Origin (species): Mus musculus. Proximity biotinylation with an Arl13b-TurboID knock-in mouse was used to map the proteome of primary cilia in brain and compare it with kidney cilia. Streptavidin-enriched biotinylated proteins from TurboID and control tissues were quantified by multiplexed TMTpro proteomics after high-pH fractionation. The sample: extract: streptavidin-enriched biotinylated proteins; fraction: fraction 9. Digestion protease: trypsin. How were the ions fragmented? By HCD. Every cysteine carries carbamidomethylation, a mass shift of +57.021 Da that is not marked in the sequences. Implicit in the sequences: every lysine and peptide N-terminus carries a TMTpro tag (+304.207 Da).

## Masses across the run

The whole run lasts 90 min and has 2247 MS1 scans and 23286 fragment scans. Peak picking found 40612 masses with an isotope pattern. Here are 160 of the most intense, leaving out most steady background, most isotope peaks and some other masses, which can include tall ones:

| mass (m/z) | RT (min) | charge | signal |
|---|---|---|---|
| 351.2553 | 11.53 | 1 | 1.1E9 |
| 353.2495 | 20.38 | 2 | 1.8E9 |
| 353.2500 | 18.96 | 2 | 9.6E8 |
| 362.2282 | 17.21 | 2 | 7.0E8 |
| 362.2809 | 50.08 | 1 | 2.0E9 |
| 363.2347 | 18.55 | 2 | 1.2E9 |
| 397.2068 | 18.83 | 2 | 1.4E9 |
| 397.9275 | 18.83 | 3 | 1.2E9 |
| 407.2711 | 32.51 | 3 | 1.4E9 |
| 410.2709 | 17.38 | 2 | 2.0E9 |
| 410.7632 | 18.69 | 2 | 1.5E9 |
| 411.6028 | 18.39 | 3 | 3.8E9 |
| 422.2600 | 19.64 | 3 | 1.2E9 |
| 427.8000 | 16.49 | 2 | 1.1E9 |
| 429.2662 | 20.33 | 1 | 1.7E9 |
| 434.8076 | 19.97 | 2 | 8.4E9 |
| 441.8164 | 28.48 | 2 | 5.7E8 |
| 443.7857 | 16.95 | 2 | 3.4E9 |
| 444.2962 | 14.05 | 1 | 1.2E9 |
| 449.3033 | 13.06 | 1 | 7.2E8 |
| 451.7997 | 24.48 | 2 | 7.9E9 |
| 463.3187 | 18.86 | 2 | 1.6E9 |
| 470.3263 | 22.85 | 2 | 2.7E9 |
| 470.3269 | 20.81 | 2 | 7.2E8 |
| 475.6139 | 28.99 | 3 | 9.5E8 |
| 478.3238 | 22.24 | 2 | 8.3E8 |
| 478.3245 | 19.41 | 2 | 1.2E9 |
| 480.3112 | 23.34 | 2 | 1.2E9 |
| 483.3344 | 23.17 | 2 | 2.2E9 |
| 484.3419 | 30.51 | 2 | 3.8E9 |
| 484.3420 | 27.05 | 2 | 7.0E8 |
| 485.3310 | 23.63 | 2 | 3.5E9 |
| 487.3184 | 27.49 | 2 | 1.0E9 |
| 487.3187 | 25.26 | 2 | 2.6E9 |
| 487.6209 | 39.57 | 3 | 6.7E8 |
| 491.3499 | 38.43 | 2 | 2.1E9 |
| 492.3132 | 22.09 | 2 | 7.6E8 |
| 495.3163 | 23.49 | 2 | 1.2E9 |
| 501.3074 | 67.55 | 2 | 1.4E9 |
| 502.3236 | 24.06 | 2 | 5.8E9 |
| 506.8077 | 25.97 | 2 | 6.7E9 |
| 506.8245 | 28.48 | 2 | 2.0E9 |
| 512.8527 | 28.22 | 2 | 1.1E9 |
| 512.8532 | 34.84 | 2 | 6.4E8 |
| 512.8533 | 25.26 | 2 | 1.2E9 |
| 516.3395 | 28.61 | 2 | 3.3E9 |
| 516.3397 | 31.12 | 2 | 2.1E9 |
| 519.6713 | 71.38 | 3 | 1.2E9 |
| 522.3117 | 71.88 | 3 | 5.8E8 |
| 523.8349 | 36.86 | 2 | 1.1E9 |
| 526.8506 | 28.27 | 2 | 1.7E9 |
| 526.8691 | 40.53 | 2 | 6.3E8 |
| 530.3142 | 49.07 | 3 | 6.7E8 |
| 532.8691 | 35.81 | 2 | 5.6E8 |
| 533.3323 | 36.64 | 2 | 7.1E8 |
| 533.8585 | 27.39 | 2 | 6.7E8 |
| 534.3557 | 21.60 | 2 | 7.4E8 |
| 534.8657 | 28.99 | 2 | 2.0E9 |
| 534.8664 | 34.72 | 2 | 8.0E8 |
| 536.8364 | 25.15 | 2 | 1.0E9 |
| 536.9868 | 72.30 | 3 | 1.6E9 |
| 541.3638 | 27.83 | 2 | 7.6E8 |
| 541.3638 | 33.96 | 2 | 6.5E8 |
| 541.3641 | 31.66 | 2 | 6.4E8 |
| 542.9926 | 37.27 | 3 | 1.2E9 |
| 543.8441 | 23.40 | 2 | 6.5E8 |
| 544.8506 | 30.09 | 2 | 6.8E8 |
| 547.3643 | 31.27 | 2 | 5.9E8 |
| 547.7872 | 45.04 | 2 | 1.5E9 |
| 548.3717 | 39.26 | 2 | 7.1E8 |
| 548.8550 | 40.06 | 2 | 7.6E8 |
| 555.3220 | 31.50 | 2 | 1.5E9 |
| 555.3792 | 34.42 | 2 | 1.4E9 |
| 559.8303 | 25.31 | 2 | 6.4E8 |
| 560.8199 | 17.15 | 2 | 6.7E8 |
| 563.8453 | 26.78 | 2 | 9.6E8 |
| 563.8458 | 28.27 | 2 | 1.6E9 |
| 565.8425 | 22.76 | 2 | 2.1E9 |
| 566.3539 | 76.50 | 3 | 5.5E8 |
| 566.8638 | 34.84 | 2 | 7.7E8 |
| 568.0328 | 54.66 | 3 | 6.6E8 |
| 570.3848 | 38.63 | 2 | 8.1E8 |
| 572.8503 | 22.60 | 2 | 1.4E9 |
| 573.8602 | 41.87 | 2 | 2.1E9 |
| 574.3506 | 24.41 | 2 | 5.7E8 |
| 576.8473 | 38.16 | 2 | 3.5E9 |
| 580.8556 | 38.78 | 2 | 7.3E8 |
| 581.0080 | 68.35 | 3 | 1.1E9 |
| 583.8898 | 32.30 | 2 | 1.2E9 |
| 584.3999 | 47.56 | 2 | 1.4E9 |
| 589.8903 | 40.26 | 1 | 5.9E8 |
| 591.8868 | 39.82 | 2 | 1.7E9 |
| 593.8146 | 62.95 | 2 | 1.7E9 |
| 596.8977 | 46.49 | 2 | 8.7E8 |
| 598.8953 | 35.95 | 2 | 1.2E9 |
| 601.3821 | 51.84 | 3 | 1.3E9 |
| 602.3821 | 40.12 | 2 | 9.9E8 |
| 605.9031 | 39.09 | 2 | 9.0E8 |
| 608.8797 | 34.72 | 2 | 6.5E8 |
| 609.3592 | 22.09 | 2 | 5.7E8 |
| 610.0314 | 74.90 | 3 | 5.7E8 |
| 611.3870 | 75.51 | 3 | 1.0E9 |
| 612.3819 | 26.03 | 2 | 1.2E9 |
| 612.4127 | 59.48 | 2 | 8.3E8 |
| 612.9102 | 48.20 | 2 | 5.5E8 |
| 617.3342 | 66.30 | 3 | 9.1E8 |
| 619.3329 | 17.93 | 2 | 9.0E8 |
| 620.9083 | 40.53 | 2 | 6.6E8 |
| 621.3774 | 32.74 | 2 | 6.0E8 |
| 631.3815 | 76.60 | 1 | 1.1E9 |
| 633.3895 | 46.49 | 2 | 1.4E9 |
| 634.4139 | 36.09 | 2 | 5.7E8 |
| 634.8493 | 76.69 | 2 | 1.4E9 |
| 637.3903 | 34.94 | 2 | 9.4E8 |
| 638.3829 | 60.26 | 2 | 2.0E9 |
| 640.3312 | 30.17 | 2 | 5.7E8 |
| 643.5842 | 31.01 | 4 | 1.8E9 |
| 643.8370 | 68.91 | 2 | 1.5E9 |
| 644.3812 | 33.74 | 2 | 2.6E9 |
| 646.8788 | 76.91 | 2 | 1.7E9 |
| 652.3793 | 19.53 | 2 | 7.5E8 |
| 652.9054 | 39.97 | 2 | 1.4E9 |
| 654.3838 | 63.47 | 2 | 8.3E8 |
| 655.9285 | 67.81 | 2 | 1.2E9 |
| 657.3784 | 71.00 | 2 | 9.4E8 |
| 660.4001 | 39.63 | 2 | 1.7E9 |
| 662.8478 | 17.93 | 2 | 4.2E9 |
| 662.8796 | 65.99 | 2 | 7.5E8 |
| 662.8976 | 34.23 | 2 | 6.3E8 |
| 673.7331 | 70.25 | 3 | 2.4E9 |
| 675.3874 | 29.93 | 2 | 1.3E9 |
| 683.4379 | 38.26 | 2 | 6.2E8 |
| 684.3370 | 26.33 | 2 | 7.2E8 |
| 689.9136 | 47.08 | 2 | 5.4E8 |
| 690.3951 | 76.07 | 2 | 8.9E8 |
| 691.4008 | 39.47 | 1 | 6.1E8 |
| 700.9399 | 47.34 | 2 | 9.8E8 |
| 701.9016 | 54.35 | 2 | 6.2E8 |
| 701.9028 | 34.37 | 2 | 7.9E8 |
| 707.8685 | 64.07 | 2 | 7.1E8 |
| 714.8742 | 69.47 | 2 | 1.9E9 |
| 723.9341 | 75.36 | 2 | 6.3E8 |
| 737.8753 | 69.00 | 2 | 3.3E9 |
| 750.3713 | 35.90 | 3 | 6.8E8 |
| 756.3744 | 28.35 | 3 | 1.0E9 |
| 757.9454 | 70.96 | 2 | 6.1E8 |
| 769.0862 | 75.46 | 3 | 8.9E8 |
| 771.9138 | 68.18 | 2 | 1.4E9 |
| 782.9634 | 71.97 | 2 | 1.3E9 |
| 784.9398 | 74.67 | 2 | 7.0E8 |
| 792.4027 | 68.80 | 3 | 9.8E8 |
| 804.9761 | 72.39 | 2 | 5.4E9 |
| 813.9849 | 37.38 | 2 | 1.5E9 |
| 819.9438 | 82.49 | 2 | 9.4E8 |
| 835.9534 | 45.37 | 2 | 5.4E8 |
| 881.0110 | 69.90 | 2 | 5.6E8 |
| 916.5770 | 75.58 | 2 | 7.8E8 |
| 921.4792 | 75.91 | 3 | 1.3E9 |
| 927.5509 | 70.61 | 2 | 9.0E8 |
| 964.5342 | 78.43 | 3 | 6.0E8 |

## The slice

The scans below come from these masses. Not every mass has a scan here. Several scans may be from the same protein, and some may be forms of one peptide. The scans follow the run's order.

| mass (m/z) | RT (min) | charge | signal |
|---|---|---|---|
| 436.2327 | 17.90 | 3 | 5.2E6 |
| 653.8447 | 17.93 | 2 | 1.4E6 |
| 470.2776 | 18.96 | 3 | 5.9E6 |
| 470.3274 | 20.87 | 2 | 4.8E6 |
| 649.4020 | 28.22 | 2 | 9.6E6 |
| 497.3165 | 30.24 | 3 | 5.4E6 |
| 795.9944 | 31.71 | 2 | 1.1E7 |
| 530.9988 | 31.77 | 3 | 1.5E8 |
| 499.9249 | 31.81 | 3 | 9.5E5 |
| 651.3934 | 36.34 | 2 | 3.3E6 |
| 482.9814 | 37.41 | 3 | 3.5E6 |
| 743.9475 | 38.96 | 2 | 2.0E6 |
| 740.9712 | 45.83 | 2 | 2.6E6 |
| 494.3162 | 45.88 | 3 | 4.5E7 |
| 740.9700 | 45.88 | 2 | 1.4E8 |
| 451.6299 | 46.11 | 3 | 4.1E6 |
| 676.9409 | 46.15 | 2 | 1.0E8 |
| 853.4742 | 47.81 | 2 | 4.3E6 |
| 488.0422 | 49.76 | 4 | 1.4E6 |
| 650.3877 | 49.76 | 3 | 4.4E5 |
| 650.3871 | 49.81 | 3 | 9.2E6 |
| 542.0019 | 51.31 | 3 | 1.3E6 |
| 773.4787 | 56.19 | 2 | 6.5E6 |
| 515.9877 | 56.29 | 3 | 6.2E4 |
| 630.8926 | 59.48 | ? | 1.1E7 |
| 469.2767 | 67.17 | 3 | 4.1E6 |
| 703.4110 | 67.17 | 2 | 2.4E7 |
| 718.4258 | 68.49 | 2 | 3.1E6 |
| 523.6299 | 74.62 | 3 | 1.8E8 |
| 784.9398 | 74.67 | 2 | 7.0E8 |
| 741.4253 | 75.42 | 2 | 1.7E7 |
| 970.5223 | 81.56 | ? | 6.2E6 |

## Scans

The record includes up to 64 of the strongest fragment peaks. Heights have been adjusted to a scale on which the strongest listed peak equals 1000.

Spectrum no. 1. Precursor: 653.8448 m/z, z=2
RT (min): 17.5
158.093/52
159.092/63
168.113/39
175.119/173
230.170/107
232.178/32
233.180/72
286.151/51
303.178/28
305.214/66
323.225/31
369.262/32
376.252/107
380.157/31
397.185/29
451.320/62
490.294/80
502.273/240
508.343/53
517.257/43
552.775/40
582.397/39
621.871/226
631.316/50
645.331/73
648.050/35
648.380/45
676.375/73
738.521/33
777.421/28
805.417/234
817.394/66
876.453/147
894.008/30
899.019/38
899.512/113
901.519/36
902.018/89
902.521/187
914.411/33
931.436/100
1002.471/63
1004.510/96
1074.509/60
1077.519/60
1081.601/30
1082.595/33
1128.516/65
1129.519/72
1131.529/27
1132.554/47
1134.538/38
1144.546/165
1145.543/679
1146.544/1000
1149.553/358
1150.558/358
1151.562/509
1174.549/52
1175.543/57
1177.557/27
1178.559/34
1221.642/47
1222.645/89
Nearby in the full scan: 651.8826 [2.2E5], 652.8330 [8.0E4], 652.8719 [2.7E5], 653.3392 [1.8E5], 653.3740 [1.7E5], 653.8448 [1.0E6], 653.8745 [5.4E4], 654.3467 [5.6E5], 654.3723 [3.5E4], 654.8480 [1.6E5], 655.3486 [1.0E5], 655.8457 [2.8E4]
Fragment ions: {"502.273": "y4", "805.417": "b4", "175.119": "y1", "876.453": "b5", "376.252": "b1", "931.436": "y7", "1004.510": "b6", "490.294": "b2", "676.375": "b3", "645.331": "prec-NH3²⁺", "817.394": "y6", "305.214": "intact tag", "159.092": "imm(W)", "158.093": "y1-NH3", "286.151": "y2-NH3", "631.316": "y5", "648.380": "a3", "914.411": "y7-NH3", "777.421": "a4", "303.178": "y2"}
Candidate peptides: {"ANWEAQQR": 0.99}
Protein: Septin-7 (Septin7, O55131)

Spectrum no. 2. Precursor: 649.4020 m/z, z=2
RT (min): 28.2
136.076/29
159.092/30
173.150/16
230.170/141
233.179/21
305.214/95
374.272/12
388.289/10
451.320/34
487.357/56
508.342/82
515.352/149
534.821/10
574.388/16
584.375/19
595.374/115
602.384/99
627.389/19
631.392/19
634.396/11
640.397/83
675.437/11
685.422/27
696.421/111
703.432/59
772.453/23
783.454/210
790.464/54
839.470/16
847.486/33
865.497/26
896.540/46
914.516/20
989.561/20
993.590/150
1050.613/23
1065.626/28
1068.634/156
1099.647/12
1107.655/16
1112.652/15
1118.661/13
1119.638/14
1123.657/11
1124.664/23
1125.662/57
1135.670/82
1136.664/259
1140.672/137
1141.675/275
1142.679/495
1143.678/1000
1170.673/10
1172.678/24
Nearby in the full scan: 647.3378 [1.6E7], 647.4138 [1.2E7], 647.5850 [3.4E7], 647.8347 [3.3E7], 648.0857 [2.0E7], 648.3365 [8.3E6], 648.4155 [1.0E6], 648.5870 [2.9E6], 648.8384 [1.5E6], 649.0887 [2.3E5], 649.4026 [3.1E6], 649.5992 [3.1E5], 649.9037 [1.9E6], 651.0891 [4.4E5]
Fragment ions: {"783.454": "y5", "515.352": "b2", "595.374": "y3", "696.421": "y4", "602.384": "b3", "305.214": "intact tag", "640.397": "prec-H2O²⁺", "508.342": "y2", "703.432": "b4", "487.357": "a2", "790.464": "b5", "896.540": "y6", "451.320": "y1", "847.486": "b6", "685.422": "b4-H2O", "772.453": "b5-H2O", "584.375": "b3-H2O", "574.388": "a3", "374.272": "a1", "675.437": "a4"}
Candidate peptides: {"PLSTSGK": 0.99}
Protein: Bromodomain-containing protein 3 (Brd3, Q8K2F0)

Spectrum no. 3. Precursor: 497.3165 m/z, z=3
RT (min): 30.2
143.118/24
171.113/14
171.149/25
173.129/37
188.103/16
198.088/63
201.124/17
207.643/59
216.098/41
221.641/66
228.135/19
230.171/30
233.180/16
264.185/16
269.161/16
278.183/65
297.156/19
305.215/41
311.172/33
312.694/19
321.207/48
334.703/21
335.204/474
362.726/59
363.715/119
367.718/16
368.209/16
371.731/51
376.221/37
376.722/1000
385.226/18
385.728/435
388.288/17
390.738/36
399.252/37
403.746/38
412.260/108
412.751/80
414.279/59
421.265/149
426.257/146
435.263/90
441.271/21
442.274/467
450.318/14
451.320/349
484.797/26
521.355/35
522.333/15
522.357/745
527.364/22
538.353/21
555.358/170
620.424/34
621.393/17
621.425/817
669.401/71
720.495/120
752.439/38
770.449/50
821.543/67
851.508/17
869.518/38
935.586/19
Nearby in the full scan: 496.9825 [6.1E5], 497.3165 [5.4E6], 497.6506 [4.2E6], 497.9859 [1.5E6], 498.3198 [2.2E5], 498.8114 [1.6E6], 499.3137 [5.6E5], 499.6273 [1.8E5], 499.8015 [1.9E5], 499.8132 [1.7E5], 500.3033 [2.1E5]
Fragment ions: {"376.722": "b4-H2O²⁺", "621.425": "y3", "522.357": "y2", "335.204": "b3²⁺", "442.274": "b1", "385.728": "b4²⁺", "451.320": "y1", "555.358": "b2", "426.257": "b5-H2O²⁺", "720.495": "y4", "435.263": "b5²⁺", "669.401": "b3", "821.543": "y5", "221.641": "b1²⁺", "278.183": "b2²⁺", "198.088": "int(NT-H2O)", "414.279": "a1", "770.449": "b4", "216.098": "int(NT)", "305.215": "intact tag", "752.439": "b4-H2O", "869.518": "b5", "173.129": "int(TV-CO)", "484.797": "b6²⁺", "143.118": "int(VA-CO)", "527.364": "a2", "935.586": "y6", "228.135": "int(IN)", "851.508": "b5-H2O", "201.124": "int(TV)", "188.103": "int(NT-CO)", "171.113": "int(VA)"}
Candidate peptides: {"HINTVVAK": 0.99}
Protein: Reticulon-1 (Rtn1, Q8K0T0)

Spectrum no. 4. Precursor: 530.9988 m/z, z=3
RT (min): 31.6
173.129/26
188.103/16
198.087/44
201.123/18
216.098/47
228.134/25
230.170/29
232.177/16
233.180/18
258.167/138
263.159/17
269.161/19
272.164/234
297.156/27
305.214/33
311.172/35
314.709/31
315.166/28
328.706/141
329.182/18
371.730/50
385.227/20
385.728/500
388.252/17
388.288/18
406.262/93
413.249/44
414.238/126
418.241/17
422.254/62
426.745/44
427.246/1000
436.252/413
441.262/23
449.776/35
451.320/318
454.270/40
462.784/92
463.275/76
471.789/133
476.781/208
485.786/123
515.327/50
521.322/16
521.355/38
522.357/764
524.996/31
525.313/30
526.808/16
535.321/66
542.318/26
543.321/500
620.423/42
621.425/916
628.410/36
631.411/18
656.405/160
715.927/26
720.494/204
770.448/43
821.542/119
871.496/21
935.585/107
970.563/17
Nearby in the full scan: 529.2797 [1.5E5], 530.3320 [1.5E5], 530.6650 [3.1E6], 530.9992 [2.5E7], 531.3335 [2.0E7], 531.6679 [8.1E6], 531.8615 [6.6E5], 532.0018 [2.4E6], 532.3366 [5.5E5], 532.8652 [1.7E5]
Relative to scan 3, the neutral mass is about 101.05 Da heavier. Shared peaks include scan 3's y1, y2, y3, y4, y5 and y6. Moved by the same mass, divided by the ion's charge: that scan's b1 to 543.321 (b2 here), b1²⁺ to 272.164 (b2²⁺ here), b2 to 656.405 (b3 here), b2²⁺ to 328.706 (b3²⁺ here), b3 to 770.448 (b4 here).
Fragment ions: {"427.246": "b5-H2O²⁺", "621.425": "y3", "522.357": "y2", "385.728": "b4²⁺", "543.321": "b2", "436.252": "b5²⁺", "451.320": "y1", "272.164": "b2²⁺", "476.781": "b6-H2O²⁺", "720.494": "y4", "656.405": "b3", "328.706": "b3²⁺", "414.238": "int(NTVV)", "485.786": "b6²⁺", "821.542": "y5", "935.585": "y6", "406.262": "b1", "535.321": "b7²⁺", "515.327": "a2", "216.098": "int(NT)", "198.087": "int(NT-H2O)", "770.448": "b4", "628.410": "a3", "311.172": "int(INT-H2O)", "305.214": "intact tag", "524.996": "prec-H2O³⁺", "525.313": "b2-H2O", "315.166": "int(NTV)", "297.156": "int(NTV-H2O)", "173.129": "int(TV-CO)", "228.134": "int(IN)", "871.496": "b5", "329.182": "int(INT)", "201.123": "int(TV)", "970.563": "b6", "263.159": "b2-H2O²⁺", "526.808": "b7-NH3²⁺", "188.103": "int(NT-CO)"}
Candidate peptides: {"THINTVVAK": 0.99}
Protein: Reticulon-1 (Rtn1, Q8K0T0)

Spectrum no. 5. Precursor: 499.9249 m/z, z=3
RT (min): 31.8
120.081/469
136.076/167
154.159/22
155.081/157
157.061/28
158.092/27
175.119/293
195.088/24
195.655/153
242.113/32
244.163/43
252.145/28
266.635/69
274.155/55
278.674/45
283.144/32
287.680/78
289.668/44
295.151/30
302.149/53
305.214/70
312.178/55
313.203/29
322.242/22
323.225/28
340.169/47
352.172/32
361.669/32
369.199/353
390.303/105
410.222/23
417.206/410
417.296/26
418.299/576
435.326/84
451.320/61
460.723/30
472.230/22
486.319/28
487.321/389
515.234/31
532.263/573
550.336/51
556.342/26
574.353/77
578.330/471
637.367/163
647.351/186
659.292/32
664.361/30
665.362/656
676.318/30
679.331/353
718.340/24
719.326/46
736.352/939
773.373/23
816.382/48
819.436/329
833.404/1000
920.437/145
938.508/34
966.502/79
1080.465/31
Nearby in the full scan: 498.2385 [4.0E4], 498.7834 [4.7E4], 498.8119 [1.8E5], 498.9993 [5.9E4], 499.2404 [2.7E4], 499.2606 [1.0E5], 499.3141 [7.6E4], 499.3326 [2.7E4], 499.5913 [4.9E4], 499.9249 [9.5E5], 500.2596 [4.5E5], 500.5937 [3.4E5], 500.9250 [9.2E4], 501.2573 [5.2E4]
Fragment ions: {"833.404": "y7", "736.352": "y6", "665.362": "b3", "418.299": "b1", "532.263": "y4", "578.330": "b2", "120.081": "imm(F)", "417.206": "y7²⁺", "369.199": "y3", "679.331": "y5", "819.436": "b5", "175.119": "y1", "647.351": "b3-H2O", "136.076": "imm(Y)", "637.367": "a3", "155.081": "int(PG)", "920.437": "y8", "390.303": "a1", "966.502": "b6", "305.214": "intact tag", "266.635": "y4²⁺", "312.178": "y2", "302.149": "int(PGF)", "550.336": "a2", "816.382": "y7-NH3", "340.169": "y5²⁺", "719.326": "y6-NH3", "938.508": "a6", "352.172": "y3-NH3", "242.113": "int(SPG)", "659.292": "int(PGFYGH)", "515.234": "y4-NH3", "1080.465": "y9", "295.151": "y2-NH3", "460.723": "y8²⁺", "158.092": "y1-NH3", "195.088": "int(GH)"}
Candidate peptides: {"ICSPGFYGHR": 0.99}
Protein: Multiple epidermal growth factor-like domains protein 10 (Megf10, Q6DIB5)

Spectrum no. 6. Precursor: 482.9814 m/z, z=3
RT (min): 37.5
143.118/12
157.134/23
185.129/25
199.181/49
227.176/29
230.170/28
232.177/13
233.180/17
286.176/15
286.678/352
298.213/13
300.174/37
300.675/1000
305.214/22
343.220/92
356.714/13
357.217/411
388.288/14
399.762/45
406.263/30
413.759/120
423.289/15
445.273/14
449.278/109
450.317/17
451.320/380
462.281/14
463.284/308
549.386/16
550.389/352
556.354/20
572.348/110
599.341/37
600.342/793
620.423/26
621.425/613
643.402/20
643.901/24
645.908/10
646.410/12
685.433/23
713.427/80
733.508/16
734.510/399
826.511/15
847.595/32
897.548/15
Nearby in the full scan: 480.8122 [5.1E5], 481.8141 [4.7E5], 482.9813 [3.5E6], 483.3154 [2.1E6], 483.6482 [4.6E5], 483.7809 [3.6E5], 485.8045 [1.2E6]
Fragment ions: {"300.675": "b3²⁺", "600.342": "b3", "621.425": "y3", "357.217": "b4²⁺", "734.510": "y4", "451.320": "y1", "550.389": "y2", "463.284": "b2", "413.759": "b5²⁺", "572.348": "a3", "449.278": "b6²⁺", "713.427": "b4", "199.181": "int(II-CO)", "847.595": "y5", "406.263": "b1", "227.176": "int(II)", "185.129": "int(IA)", "157.134": "int(IA-CO)", "685.433": "a4", "305.214": "intact tag", "826.511": "b5", "897.548": "b6", "445.273": "b2-H2O", "298.213": "int(IIA)"}
Candidate peptides: {"TGHIIAVK": 0.99}
Protein: Dual specificity mitogen-activated protein kinase kinase 7 (Map2k7, Q8CE90)

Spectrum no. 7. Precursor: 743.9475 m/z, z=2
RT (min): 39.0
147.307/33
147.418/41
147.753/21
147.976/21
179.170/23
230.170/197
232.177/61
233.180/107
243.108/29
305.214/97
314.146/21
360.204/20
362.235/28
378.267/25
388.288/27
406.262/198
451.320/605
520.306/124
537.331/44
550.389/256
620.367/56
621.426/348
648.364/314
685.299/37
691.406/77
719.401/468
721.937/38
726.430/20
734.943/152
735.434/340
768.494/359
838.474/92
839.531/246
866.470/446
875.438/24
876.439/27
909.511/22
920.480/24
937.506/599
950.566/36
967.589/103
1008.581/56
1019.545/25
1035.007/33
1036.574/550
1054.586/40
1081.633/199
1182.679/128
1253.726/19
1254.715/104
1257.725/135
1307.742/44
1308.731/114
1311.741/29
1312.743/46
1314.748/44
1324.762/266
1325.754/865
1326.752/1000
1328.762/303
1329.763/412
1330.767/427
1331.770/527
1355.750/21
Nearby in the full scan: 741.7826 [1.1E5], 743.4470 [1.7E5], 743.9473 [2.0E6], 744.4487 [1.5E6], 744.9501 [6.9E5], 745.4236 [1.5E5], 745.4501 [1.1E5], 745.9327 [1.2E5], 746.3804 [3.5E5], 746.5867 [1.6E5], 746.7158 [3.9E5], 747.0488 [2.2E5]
Fragment ions: {"451.320": "y1", "937.506": "b6", "1036.574": "b7", "719.401": "b4", "866.470": "b5", "768.494": "y4", "621.426": "y3", "735.434": "prec-NH3²⁺", "648.364": "b3", "550.389": "y2", "839.531": "y5", "1081.633": "y7", "406.262": "b1", "734.943": "prec-H2O²⁺", "520.306": "b2", "967.589": "y6", "305.214": "intact tag", "838.474": "a5", "691.406": "a4", "620.367": "a3", "1008.581": "a7", "950.566": "y6-NH3", "243.108": "int(NQ)", "1019.545": "b7-NH3", "378.267": "a1", "920.480": "b6-NH3", "909.511": "a6", "314.146": "int(NQA)"}
Candidate peptides: {"TNQAFAVK": 0.99}
Protein: Ribosomal protein S6 kinase alpha-5 (Rps6ka5, Q8C050)

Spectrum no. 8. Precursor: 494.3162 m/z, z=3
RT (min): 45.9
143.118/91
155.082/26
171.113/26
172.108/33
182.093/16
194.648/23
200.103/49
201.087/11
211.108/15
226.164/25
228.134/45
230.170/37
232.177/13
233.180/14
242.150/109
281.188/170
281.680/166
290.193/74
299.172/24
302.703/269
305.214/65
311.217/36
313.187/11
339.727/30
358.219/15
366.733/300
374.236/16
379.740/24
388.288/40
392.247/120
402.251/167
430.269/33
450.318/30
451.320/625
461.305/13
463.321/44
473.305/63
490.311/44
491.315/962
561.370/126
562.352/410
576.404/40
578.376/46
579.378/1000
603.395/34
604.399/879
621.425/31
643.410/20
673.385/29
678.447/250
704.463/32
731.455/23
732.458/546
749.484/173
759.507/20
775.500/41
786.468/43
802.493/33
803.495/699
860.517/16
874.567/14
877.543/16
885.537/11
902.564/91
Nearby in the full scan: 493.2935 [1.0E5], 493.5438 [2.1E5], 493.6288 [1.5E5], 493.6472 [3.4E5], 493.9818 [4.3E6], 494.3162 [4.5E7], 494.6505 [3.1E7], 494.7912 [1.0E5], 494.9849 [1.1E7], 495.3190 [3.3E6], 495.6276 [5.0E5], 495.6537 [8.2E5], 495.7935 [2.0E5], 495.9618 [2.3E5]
Fragment ions: {"579.378": "y2", "491.315": "b2", "604.399": "b3", "803.495": "b5", "451.320": "y1", "732.458": "b4", "562.352": "y2-NH3", "366.733": "y4-NH3²⁺", "678.447": "y3", "749.484": "y4", "281.680": "y2-NH3²⁺", "561.370": "y2-H2O", "392.247": "b1", "242.150": "int(LQ)", "902.564": "b6", "143.118": "int(AV-CO)", "290.193": "y2²⁺", "305.214": "intact tag", "473.305": "b2-H2O", "200.103": "int(QA)", "228.134": "int(VQ)", "463.321": "a2", "786.468": "b5-NH3", "775.500": "a5", "576.404": "a3", "172.108": "int(QA-CO)", "704.463": "a4", "339.727": "y3²⁺", "171.113": "int(AV)", "226.164": "y1²⁺", "299.172": "int(QAV)", "877.543": "y5", "860.517": "y5-NH3", "874.567": "a6", "313.187": "int(LQA)", "885.537": "b6-NH3"}
Candidate peptides: {"SVLQAVQK": 0.85, "SVIQAVQK": 0.15}
Protein: Reticulon-1 (Rtn1, Q8K0T0) (or a close relative)

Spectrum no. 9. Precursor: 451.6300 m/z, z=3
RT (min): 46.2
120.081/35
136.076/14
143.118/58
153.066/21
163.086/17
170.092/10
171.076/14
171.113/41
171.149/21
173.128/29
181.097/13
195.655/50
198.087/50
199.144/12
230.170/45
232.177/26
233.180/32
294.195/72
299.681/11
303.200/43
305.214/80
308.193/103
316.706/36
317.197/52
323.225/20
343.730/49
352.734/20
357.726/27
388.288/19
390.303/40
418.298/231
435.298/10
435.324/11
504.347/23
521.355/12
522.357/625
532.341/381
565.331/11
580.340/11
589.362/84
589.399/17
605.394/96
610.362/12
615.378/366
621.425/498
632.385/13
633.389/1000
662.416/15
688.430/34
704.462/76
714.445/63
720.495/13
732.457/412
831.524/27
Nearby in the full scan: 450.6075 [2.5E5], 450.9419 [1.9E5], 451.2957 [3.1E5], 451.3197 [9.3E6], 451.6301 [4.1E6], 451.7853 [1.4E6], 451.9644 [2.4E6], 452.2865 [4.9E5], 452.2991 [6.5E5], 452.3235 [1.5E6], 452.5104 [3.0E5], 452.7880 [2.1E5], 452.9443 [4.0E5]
Relative to scan 3, this peptide measures about 137.06 Da lighter. Recurring here: that scan's y2, y3 and y4. Shifted by that mass: scan 3's b2 to 418.298 (b1 here), b3 to 532.341 (b2 here), b4 to 633.389 (b3 here), b5 to 732.457 (b4 here).
Fragment ions: {"633.389": "b3", "522.357": "y2", "621.425": "y3", "732.457": "b4", "532.341": "b2", "615.378": "b3-H2O", "418.298": "b1", "605.394": "a3", "305.214": "intact tag", "704.462": "a4", "714.445": "b4-H2O", "143.118": "int(VA-CO)", "171.113": "int(VA)", "390.303": "a1", "831.524": "b5", "504.347": "a2", "171.149": "int(VV-CO)", "720.495": "y4", "199.144": "int(VV)"}
Candidate peptides: {"INTVVAK": 0.98}
Protein: Reticulon-1 (Rtn1, Q8K0T0)

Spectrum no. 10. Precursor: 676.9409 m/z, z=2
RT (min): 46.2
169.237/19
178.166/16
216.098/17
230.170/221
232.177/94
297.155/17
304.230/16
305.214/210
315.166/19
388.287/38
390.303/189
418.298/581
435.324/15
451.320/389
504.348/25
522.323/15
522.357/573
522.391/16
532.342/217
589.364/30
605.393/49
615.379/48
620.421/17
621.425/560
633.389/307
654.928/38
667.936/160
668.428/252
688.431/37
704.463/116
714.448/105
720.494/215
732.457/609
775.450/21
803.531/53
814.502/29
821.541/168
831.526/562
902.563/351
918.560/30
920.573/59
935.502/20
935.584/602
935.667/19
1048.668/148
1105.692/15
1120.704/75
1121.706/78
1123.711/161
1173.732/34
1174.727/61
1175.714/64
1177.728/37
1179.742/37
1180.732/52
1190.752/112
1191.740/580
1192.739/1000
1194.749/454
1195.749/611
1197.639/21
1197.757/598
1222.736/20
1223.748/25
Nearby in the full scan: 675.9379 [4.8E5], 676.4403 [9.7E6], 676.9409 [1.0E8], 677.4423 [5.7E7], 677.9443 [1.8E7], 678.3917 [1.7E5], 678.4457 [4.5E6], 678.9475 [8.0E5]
The same neutral mass as scan 9, at another charge and at about the same time. Recurring here: that scan's b1, b2, b3, b4, b5, y2, y3 and y4.
Fragment ions: {"732.457": "b4", "935.584": "y6", "418.298": "b1", "522.357": "y2", "831.526": "b5", "621.425": "y3", "451.320": "y1", "902.563": "b6", "633.389": "b3", "668.428": "prec-NH3²⁺", "532.342": "b2", "720.494": "y4", "305.214": "intact tag", "390.303": "a1", "821.541": "y5", "667.936": "prec-H2O²⁺", "704.463": "a4", "714.448": "b4-H2O", "803.531": "y5-H2O", "605.393": "a3", "615.379": "b3-H2O", "918.560": "y6-NH3", "814.502": "b5-NH3", "504.348": "a2", "315.166": "int(NTV)", "216.098": "int(NT)", "297.155": "int(NTV-H2O)"}
Candidate peptides: {"INTVVAK": 0.99}
Protein: Reticulon-1 (Rtn1, Q8K0T0)

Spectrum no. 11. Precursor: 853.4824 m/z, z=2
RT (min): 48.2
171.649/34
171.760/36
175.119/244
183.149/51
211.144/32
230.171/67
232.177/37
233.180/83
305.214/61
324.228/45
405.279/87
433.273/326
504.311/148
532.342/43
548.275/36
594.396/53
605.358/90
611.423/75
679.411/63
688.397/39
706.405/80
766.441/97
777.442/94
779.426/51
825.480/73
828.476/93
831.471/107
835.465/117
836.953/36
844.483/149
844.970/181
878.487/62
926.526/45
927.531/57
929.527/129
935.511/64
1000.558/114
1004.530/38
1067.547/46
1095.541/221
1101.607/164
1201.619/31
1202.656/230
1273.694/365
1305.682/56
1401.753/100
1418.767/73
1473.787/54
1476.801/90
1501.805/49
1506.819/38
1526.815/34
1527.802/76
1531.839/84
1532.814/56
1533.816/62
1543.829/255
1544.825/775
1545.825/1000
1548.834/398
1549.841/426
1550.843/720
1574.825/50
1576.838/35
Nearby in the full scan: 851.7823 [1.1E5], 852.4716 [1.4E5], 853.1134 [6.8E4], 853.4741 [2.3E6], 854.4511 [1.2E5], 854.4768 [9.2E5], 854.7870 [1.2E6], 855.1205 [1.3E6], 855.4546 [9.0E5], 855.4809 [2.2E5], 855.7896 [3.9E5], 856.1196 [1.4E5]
Fragment ions: {"1273.694": "y12", "433.273": "b1", "175.119": "y1", "1202.656": "y11", "1095.541": "b8", "844.970": "prec-NH3²⁺", "1101.607": "y10", "844.483": "prec-H2O²⁺", "504.311": "b2", "929.527": "y8", "1000.558": "y9", "777.442": "b5", "828.476": "y7", "605.358": "b3", "405.279": "a1", "1531.839": "b12", "706.405": "b4", "611.423": "y5", "1418.767": "b11", "935.511": "b7", "878.487": "b6", "305.214": "intact tag", "1305.682": "b10", "594.396": "y5-NH3", "1067.547": "a8", "324.228": "int(PLL)", "688.397": "b4-H2O"}
Candidate peptides: {"QATTATGCPLLIR": 0.99}
Protein: Phosphatidylinositol-3-phosphate phosphatase MTMR7 (Mtmr7, Q9Z2C9)

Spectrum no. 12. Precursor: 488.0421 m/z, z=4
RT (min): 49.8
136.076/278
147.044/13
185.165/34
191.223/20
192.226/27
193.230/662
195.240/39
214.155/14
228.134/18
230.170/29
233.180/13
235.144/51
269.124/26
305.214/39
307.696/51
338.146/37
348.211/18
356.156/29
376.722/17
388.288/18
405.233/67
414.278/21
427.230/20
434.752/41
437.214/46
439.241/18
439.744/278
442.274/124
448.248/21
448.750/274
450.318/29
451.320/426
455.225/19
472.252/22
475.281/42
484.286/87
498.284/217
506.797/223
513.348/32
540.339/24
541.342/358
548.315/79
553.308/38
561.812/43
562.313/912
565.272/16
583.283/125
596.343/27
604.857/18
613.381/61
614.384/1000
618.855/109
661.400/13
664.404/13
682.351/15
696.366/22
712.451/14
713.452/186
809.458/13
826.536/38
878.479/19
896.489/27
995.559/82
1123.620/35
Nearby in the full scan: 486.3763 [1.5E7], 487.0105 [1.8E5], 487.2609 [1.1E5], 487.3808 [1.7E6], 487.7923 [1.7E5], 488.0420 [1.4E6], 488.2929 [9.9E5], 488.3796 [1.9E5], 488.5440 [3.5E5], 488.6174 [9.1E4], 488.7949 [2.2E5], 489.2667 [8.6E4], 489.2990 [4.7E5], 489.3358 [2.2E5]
Fragment ions: {"614.384": "y2", "562.313": "b9²⁺", "451.320": "y1", "541.342": "b2", "439.744": "b7-H2O²⁺", "136.076": "imm(Y)", "448.750": "b7²⁺", "498.284": "b8²⁺", "713.452": "y3", "442.274": "b1", "618.855": "b10²⁺", "995.559": "b8", "405.233": "b6²⁺", "307.696": "y2²⁺", "305.214": "intact tag", "553.308": "b9-H2O²⁺", "826.536": "y4", "1123.620": "b9", "513.348": "a2", "356.156": "int(PGGGS)", "896.489": "b7", "269.124": "int(PGGG)", "414.278": "a1", "455.225": "int(PGGGSV)", "878.479": "b7-H2O", "228.134": "int(VQ)", "348.211": "b4²⁺", "376.722": "b5²⁺", "809.458": "b6"}
Candidate peptides: {"HVPGGGSVQIVYK": 0.99}
Protein: Microtubule-associated protein tau (Mapt, P10637)

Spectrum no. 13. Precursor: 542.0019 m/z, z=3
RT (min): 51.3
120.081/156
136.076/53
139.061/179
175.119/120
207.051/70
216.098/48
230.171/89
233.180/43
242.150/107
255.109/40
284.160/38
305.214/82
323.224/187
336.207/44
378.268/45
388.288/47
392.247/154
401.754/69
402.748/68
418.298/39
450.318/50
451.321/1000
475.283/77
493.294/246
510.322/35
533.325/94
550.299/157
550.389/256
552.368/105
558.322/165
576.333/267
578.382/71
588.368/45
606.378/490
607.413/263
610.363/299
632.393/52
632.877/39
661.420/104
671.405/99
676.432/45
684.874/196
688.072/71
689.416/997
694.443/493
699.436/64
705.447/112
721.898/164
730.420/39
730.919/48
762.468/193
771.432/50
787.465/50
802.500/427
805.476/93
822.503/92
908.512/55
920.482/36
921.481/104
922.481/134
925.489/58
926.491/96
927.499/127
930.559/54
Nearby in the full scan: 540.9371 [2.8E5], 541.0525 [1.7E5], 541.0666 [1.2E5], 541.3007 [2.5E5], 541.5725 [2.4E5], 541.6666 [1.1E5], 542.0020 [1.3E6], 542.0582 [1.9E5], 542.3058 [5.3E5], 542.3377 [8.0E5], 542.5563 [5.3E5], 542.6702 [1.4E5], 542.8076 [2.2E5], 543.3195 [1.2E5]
Fragment ions: {"451.321": "y1", "689.416": "b4", "694.443": "y4", "802.500": "b5", "576.333": "b3", "607.413": "y3", "550.389": "y2", "558.322": "b3-H2O", "392.247": "b1", "242.150": "int(LQ)", "661.420": "a4", "671.405": "b4-H2O", "805.476": "y5-NH3", "822.503": "y5", "305.214": "intact tag", "402.748": "y5-H2O²⁺", "930.559": "b6", "216.098": "int(QS)", "676.432": "y4-H2O"}
Candidate peptides: {"SPSLLQSGVK": 0.99}
Protein: Myb-binding protein 1A (Mybbp1a, Q7TPV4)

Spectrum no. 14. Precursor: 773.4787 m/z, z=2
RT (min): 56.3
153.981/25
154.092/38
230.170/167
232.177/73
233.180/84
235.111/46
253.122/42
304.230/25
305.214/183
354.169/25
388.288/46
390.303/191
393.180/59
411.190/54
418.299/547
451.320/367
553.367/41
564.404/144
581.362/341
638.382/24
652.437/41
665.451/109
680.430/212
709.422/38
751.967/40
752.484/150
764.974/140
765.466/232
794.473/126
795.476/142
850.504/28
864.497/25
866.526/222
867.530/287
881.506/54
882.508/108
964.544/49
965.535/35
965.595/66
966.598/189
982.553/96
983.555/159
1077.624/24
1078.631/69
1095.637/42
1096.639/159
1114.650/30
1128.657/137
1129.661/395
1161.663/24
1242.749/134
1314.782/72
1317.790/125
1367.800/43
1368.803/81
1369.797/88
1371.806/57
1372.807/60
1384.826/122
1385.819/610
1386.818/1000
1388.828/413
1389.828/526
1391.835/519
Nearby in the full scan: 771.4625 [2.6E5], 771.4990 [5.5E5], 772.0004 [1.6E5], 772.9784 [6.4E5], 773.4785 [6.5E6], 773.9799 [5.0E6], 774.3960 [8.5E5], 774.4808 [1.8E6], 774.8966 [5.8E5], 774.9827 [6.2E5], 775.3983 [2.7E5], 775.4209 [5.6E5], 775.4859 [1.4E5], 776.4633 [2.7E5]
Fragment ions: {"418.299": "b1", "451.320": "y1", "581.362": "b2", "866.526": "y5", "680.430": "b3", "390.303": "a1", "305.214": "intact tag", "752.484": "y4", "564.404": "y2", "1128.657": "y7", "794.473": "b4", "665.451": "y3", "982.553": "b6", "965.595": "y6", "881.506": "b5", "964.544": "b6-H2O", "1095.637": "b7", "553.367": "a2", "652.437": "a3", "965.535": "b6-NH3", "1077.624": "b7-H2O"}
Candidate peptides: {"LYVNSTLK": 0.99}
Protein: Reticulon-1 (Rtn1, Q8K0T0)

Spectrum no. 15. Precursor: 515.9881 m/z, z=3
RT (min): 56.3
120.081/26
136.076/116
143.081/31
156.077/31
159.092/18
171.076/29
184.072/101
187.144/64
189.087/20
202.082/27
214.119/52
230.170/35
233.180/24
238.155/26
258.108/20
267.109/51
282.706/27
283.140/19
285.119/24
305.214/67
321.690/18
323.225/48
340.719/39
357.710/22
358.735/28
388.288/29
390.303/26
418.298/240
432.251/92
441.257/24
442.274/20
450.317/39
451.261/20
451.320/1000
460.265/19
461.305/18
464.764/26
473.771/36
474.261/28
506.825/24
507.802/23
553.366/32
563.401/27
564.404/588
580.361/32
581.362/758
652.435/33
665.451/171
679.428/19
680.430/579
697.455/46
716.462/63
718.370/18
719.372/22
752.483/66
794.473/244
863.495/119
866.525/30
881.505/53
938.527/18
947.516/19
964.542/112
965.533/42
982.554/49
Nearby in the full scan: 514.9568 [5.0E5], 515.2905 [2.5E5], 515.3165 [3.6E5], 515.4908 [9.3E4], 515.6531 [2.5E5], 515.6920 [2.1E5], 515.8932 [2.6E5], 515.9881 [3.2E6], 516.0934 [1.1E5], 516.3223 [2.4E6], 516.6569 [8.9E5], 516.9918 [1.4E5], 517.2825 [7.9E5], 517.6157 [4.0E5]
Same neutral mass as scan 14, in a different charge state and at about the same time. Recurring here: that scan's b4, b5, b6, y1, y2, y3, y4 and y5.
Fragment ions: {"451.320": "y1", "581.362": "b2", "564.404": "y2", "680.430": "b3", "794.473": "b4", "418.298": "b1", "665.451": "y3", "863.495": "b5-H2O", "136.076": "imm(Y)", "964.542": "b6-H2O", "184.072": "int(NS-H2O)", "305.214": "intact tag", "752.483": "y4", "881.505": "b5", "214.119": "int(VN)", "982.554": "b6", "965.533": "b6-NH3", "652.435": "a3", "553.366": "a2", "866.525": "y5", "171.076": "int(ST-H2O)", "282.706": "y2²⁺", "202.082": "int(NS)", "390.303": "a1", "189.087": "int(ST)"}
Candidate peptides: {"LYVNSTLK": 0.99}
Protein: Reticulon-1 (Rtn1, Q8K0T0)

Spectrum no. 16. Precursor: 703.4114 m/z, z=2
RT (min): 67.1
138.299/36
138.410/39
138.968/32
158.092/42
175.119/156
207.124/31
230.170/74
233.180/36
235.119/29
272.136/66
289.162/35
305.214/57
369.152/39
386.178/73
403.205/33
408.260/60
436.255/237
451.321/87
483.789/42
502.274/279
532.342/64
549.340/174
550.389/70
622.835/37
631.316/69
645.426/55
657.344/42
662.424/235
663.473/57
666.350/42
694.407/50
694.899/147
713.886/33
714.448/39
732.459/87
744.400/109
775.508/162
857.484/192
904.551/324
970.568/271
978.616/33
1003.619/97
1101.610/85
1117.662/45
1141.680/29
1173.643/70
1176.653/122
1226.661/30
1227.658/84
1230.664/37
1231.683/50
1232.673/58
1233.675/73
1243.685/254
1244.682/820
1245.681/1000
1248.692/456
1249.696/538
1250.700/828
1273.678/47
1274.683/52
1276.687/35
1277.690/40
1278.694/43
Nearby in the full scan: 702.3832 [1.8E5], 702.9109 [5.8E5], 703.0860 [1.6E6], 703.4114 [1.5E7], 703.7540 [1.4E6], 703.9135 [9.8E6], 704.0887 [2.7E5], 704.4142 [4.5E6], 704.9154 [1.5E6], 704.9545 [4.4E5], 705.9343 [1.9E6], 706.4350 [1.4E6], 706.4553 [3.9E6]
Fragment ions: {"904.551": "b5", "502.274": "y4", "970.568": "y8", "436.255": "b1", "662.424": "b3", "857.484": "y7", "549.340": "b2", "775.508": "b4", "175.119": "y1", "694.899": "prec-NH3²⁺", "744.400": "y6", "1003.619": "b6", "386.178": "y3-NH3", "631.316": "y5", "272.136": "y2-NH3", "408.260": "a1", "305.214": "intact tag", "694.407": "prec-H2O²⁺", "1117.662": "b7", "158.092": "y1-NH3", "289.162": "y2", "403.205": "y3"}
Candidate peptides: {"MILLEVNNR": 0.99}
Protein: Actin-related protein 2/3 complex subunit 2 (Arpc2, Q9CVB6)

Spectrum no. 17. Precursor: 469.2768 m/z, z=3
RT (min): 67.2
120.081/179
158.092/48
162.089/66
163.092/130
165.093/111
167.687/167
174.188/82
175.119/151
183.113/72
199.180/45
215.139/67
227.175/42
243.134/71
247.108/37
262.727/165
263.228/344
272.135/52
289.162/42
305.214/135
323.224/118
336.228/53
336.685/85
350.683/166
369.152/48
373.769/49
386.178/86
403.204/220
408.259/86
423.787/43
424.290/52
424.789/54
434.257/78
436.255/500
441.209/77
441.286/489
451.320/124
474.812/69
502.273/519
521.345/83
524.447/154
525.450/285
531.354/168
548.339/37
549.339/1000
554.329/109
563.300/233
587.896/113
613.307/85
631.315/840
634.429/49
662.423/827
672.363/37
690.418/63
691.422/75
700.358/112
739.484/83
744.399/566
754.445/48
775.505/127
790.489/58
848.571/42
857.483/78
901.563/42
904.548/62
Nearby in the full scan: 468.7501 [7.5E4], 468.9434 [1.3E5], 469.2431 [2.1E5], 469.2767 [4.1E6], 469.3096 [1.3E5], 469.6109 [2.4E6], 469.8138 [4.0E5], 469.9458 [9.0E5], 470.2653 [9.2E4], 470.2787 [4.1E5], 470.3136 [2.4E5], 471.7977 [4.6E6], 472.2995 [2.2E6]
Same neutral mass as scan 16, in a different charge state and at about the same time. The peaks in common include scan 16's b5, y1, y2, y3, y4, y5, y6 and y7.
Fragment ions: {"549.339": "b2", "631.315": "y5", "662.423": "b3", "744.399": "y6", "502.273": "y4", "436.255": "b1", "403.204": "y3", "175.119": "y1", "305.214": "intact tag", "775.505": "b4", "386.178": "y3-NH3", "408.259": "a1", "613.307": "y5-H2O", "521.345": "a2", "857.483": "y7", "243.134": "int(LE)", "215.139": "int(LE-CO)", "904.548": "b5", "272.135": "y2-NH3", "634.429": "a3", "158.092": "y1-NH3", "199.180": "int(IL-CO)", "289.162": "y2", "227.175": "int(IL)"}
Candidate peptides: {"MILLEVNNR": 0.99}
Protein: Actin-related protein 2/3 complex subunit 2 (Arpc2, Q9CVB6)

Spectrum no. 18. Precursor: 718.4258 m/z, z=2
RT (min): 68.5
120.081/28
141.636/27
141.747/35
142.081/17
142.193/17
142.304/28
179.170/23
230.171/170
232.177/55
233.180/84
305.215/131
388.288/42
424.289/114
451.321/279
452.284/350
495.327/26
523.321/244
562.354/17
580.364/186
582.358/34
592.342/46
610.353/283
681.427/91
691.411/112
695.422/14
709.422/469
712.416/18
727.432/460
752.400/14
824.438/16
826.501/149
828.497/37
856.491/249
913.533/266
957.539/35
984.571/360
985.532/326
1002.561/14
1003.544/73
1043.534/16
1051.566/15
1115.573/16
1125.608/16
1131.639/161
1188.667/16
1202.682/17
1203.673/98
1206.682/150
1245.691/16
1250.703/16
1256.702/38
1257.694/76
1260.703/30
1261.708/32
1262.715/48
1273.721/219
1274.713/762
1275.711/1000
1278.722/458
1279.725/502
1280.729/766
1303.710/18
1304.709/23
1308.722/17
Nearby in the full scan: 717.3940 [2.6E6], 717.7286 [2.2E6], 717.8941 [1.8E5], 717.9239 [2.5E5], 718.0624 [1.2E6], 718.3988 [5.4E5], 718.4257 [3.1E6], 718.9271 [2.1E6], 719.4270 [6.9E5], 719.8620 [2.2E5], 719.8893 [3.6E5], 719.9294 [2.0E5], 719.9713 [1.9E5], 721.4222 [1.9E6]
Fragment ions: {"709.422": "b4", "727.432": "y3", "984.571": "y6", "452.284": "b1", "985.532": "b6", "610.353": "b3", "451.321": "y1", "913.533": "y5", "856.491": "b5", "523.321": "b2", "580.364": "y2", "826.501": "y4", "305.215": "intact tag", "424.289": "a1", "691.411": "b4-H2O", "681.427": "a4", "592.342": "b3-H2O", "828.497": "a5", "957.539": "a6", "582.358": "a3", "120.081": "imm(F)", "495.327": "a2", "562.354": "y2-H2O"}
Candidate peptides: {"FASVFEK": 0.99}
Protein: Actin-related protein 2/3 complex subunit 2 (Arpc2, Q9CVB6)

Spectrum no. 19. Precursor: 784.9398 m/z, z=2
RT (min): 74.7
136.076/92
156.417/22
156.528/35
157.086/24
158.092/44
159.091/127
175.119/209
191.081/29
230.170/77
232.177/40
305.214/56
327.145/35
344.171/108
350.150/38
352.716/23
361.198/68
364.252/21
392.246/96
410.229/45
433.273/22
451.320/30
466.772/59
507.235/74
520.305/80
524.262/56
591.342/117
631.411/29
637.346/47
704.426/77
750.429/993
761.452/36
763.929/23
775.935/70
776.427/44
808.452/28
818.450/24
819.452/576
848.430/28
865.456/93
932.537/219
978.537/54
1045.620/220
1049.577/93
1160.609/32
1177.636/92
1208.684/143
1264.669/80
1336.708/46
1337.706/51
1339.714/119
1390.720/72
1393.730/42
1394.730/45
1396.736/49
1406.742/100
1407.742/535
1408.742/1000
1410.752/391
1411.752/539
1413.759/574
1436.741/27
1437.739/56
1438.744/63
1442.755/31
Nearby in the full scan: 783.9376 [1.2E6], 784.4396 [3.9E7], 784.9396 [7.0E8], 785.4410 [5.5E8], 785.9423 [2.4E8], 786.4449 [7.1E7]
Fragment ions: {"750.429": "y5", "819.452": "b5", "1045.620": "b7", "932.537": "b6", "175.119": "y1", "1208.684": "b8", "159.091": "imm(W)", "591.342": "b3", "344.171": "y2-NH3", "392.246": "b1", "1049.577": "y8", "865.456": "y6", "136.076": "imm(Y)", "1177.636": "y9", "520.305": "b2", "704.426": "b4", "507.235": "y3-NH3", "775.935": "prec-H2O²⁺", "361.198": "y2", "524.262": "y3", "305.214": "intact tag", "978.537": "y7", "637.346": "y4", "776.427": "prec-NH3²⁺", "158.092": "y1-NH3", "350.150": "int(YW)", "1160.609": "y9-NH3", "848.430": "y6-NH3", "364.252": "a1"}
Candidate peptides: {"SQAIDLLYWR": 0.99}
Protein: a variant or close relative of Reticulon-1 (Rtn1, Q8K0T0)

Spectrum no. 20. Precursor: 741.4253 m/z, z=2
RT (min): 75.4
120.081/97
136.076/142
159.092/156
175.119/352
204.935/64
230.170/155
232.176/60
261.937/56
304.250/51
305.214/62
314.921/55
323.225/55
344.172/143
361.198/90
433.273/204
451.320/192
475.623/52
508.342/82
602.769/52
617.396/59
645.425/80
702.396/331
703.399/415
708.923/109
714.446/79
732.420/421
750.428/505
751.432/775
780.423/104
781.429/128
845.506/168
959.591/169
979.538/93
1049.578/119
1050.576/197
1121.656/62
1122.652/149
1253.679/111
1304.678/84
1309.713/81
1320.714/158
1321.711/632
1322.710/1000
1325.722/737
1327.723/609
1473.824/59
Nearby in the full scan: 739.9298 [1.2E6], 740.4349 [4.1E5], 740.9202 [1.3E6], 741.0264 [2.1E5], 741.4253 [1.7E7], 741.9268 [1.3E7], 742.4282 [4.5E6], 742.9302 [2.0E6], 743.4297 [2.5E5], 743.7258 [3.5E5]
Compared with scan 19, the neutral mass is about 87.03 Da lighter. Shared peaks include scan 19's y1, y2, y5 and y8. Moved by the same mass: that scan's b2 to 433.273 (b1 here), b4 to 617.396 (b3 here), b5 to 732.420 (b4 here), b6 to 845.506 (b5 here), b8 to 1121.656 (b7 here).
Fragment ions: {"750.428": "y5", "732.420": "b4", "175.119": "y1", "433.273": "b1", "845.506": "b5", "159.092": "imm(W)", "344.172": "y2-NH3", "136.076": "imm(Y)", "1049.578": "y8", "361.198": "y2", "1121.656": "b7", "305.214": "intact tag", "617.396": "b3"}
Candidate peptides: {"QAIDLLYWR": 0.99}
Protein: a variant or close relative of Reticulon-1 (Rtn1, Q8K0T0)

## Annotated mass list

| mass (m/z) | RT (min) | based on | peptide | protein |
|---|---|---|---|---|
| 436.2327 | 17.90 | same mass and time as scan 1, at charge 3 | ANWEAQQR | Septin7 |
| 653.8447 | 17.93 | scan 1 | ANWEAQQR | Septin7 |
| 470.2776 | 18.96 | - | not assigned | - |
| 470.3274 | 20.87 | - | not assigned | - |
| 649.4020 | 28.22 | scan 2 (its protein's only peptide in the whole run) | PLSTSGK | Brd3 (rests on one peptide) |
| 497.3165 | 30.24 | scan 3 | HINTVVAK | Rtn1 |
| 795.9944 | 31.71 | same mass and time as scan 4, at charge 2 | THINTVVAK | Rtn1 |
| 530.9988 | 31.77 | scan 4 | THINTVVAK | Rtn1 |
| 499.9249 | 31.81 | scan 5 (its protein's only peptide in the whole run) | ICSPGFYGHR | Megf10 (rests on one peptide) |
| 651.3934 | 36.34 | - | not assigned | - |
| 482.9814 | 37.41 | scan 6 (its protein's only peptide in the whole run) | TGHIIAVK | Map2k7 (rests on one peptide) |
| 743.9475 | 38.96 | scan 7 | TNQAFAVK | Rps6ka5 |
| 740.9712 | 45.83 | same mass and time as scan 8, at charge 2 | SVLQAVQK | Rtn1 (or a close relative) |
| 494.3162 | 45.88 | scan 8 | SVLQAVQK | Rtn1 (or a close relative) |
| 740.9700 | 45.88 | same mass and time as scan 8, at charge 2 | SVLQAVQK | Rtn1 (or a close relative) |
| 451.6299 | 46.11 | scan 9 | INTVVAK | Rtn1 |
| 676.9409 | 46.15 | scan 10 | INTVVAK | Rtn1 |
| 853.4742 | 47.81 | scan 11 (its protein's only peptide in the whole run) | QATTATGCPLLIR | Mtmr7 (rests on one peptide) |
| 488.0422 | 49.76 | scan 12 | HVPGGGSVQIVYK | Mapt |
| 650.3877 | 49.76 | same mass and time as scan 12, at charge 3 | HVPGGGSVQIVYK | Mapt |
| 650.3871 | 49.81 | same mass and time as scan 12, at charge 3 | HVPGGGSVQIVYK | Mapt |
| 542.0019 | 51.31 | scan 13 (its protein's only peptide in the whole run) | SPSLLQSGVK | Mybbp1a (rests on one peptide) |
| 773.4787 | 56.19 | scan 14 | LYVNSTLK | Rtn1 |
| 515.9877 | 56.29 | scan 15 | LYVNSTLK | Rtn1 |
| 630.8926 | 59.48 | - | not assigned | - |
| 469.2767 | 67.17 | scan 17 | MILLEVNNR | Arpc2 |
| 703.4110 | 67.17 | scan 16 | MILLEVNNR | Arpc2 |
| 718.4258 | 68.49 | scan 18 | FASVFEK | Arpc2 |
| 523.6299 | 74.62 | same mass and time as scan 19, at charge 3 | SQAIDLLYWR | a variant or close relative of Rtn1 |
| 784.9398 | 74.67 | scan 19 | SQAIDLLYWR | a variant or close relative of Rtn1 |
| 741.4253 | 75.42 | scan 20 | QAIDLLYWR | a variant or close relative of Rtn1 |
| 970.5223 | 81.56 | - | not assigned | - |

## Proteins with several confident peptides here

- Scans 3, 4, 8, 9, 10, 14, 15, 19 and 20: 7 peptides of Reticulon-1 (Rtn1, Q8K0T0) or of its close relatives.
- Scans 16, 17 and 18: 2 peptides of Actin-related protein 2/3 complex subunit 2 (Arpc2, Q9CVB6). These scans cover residues 1-9 and 121-127 of its 300 residues.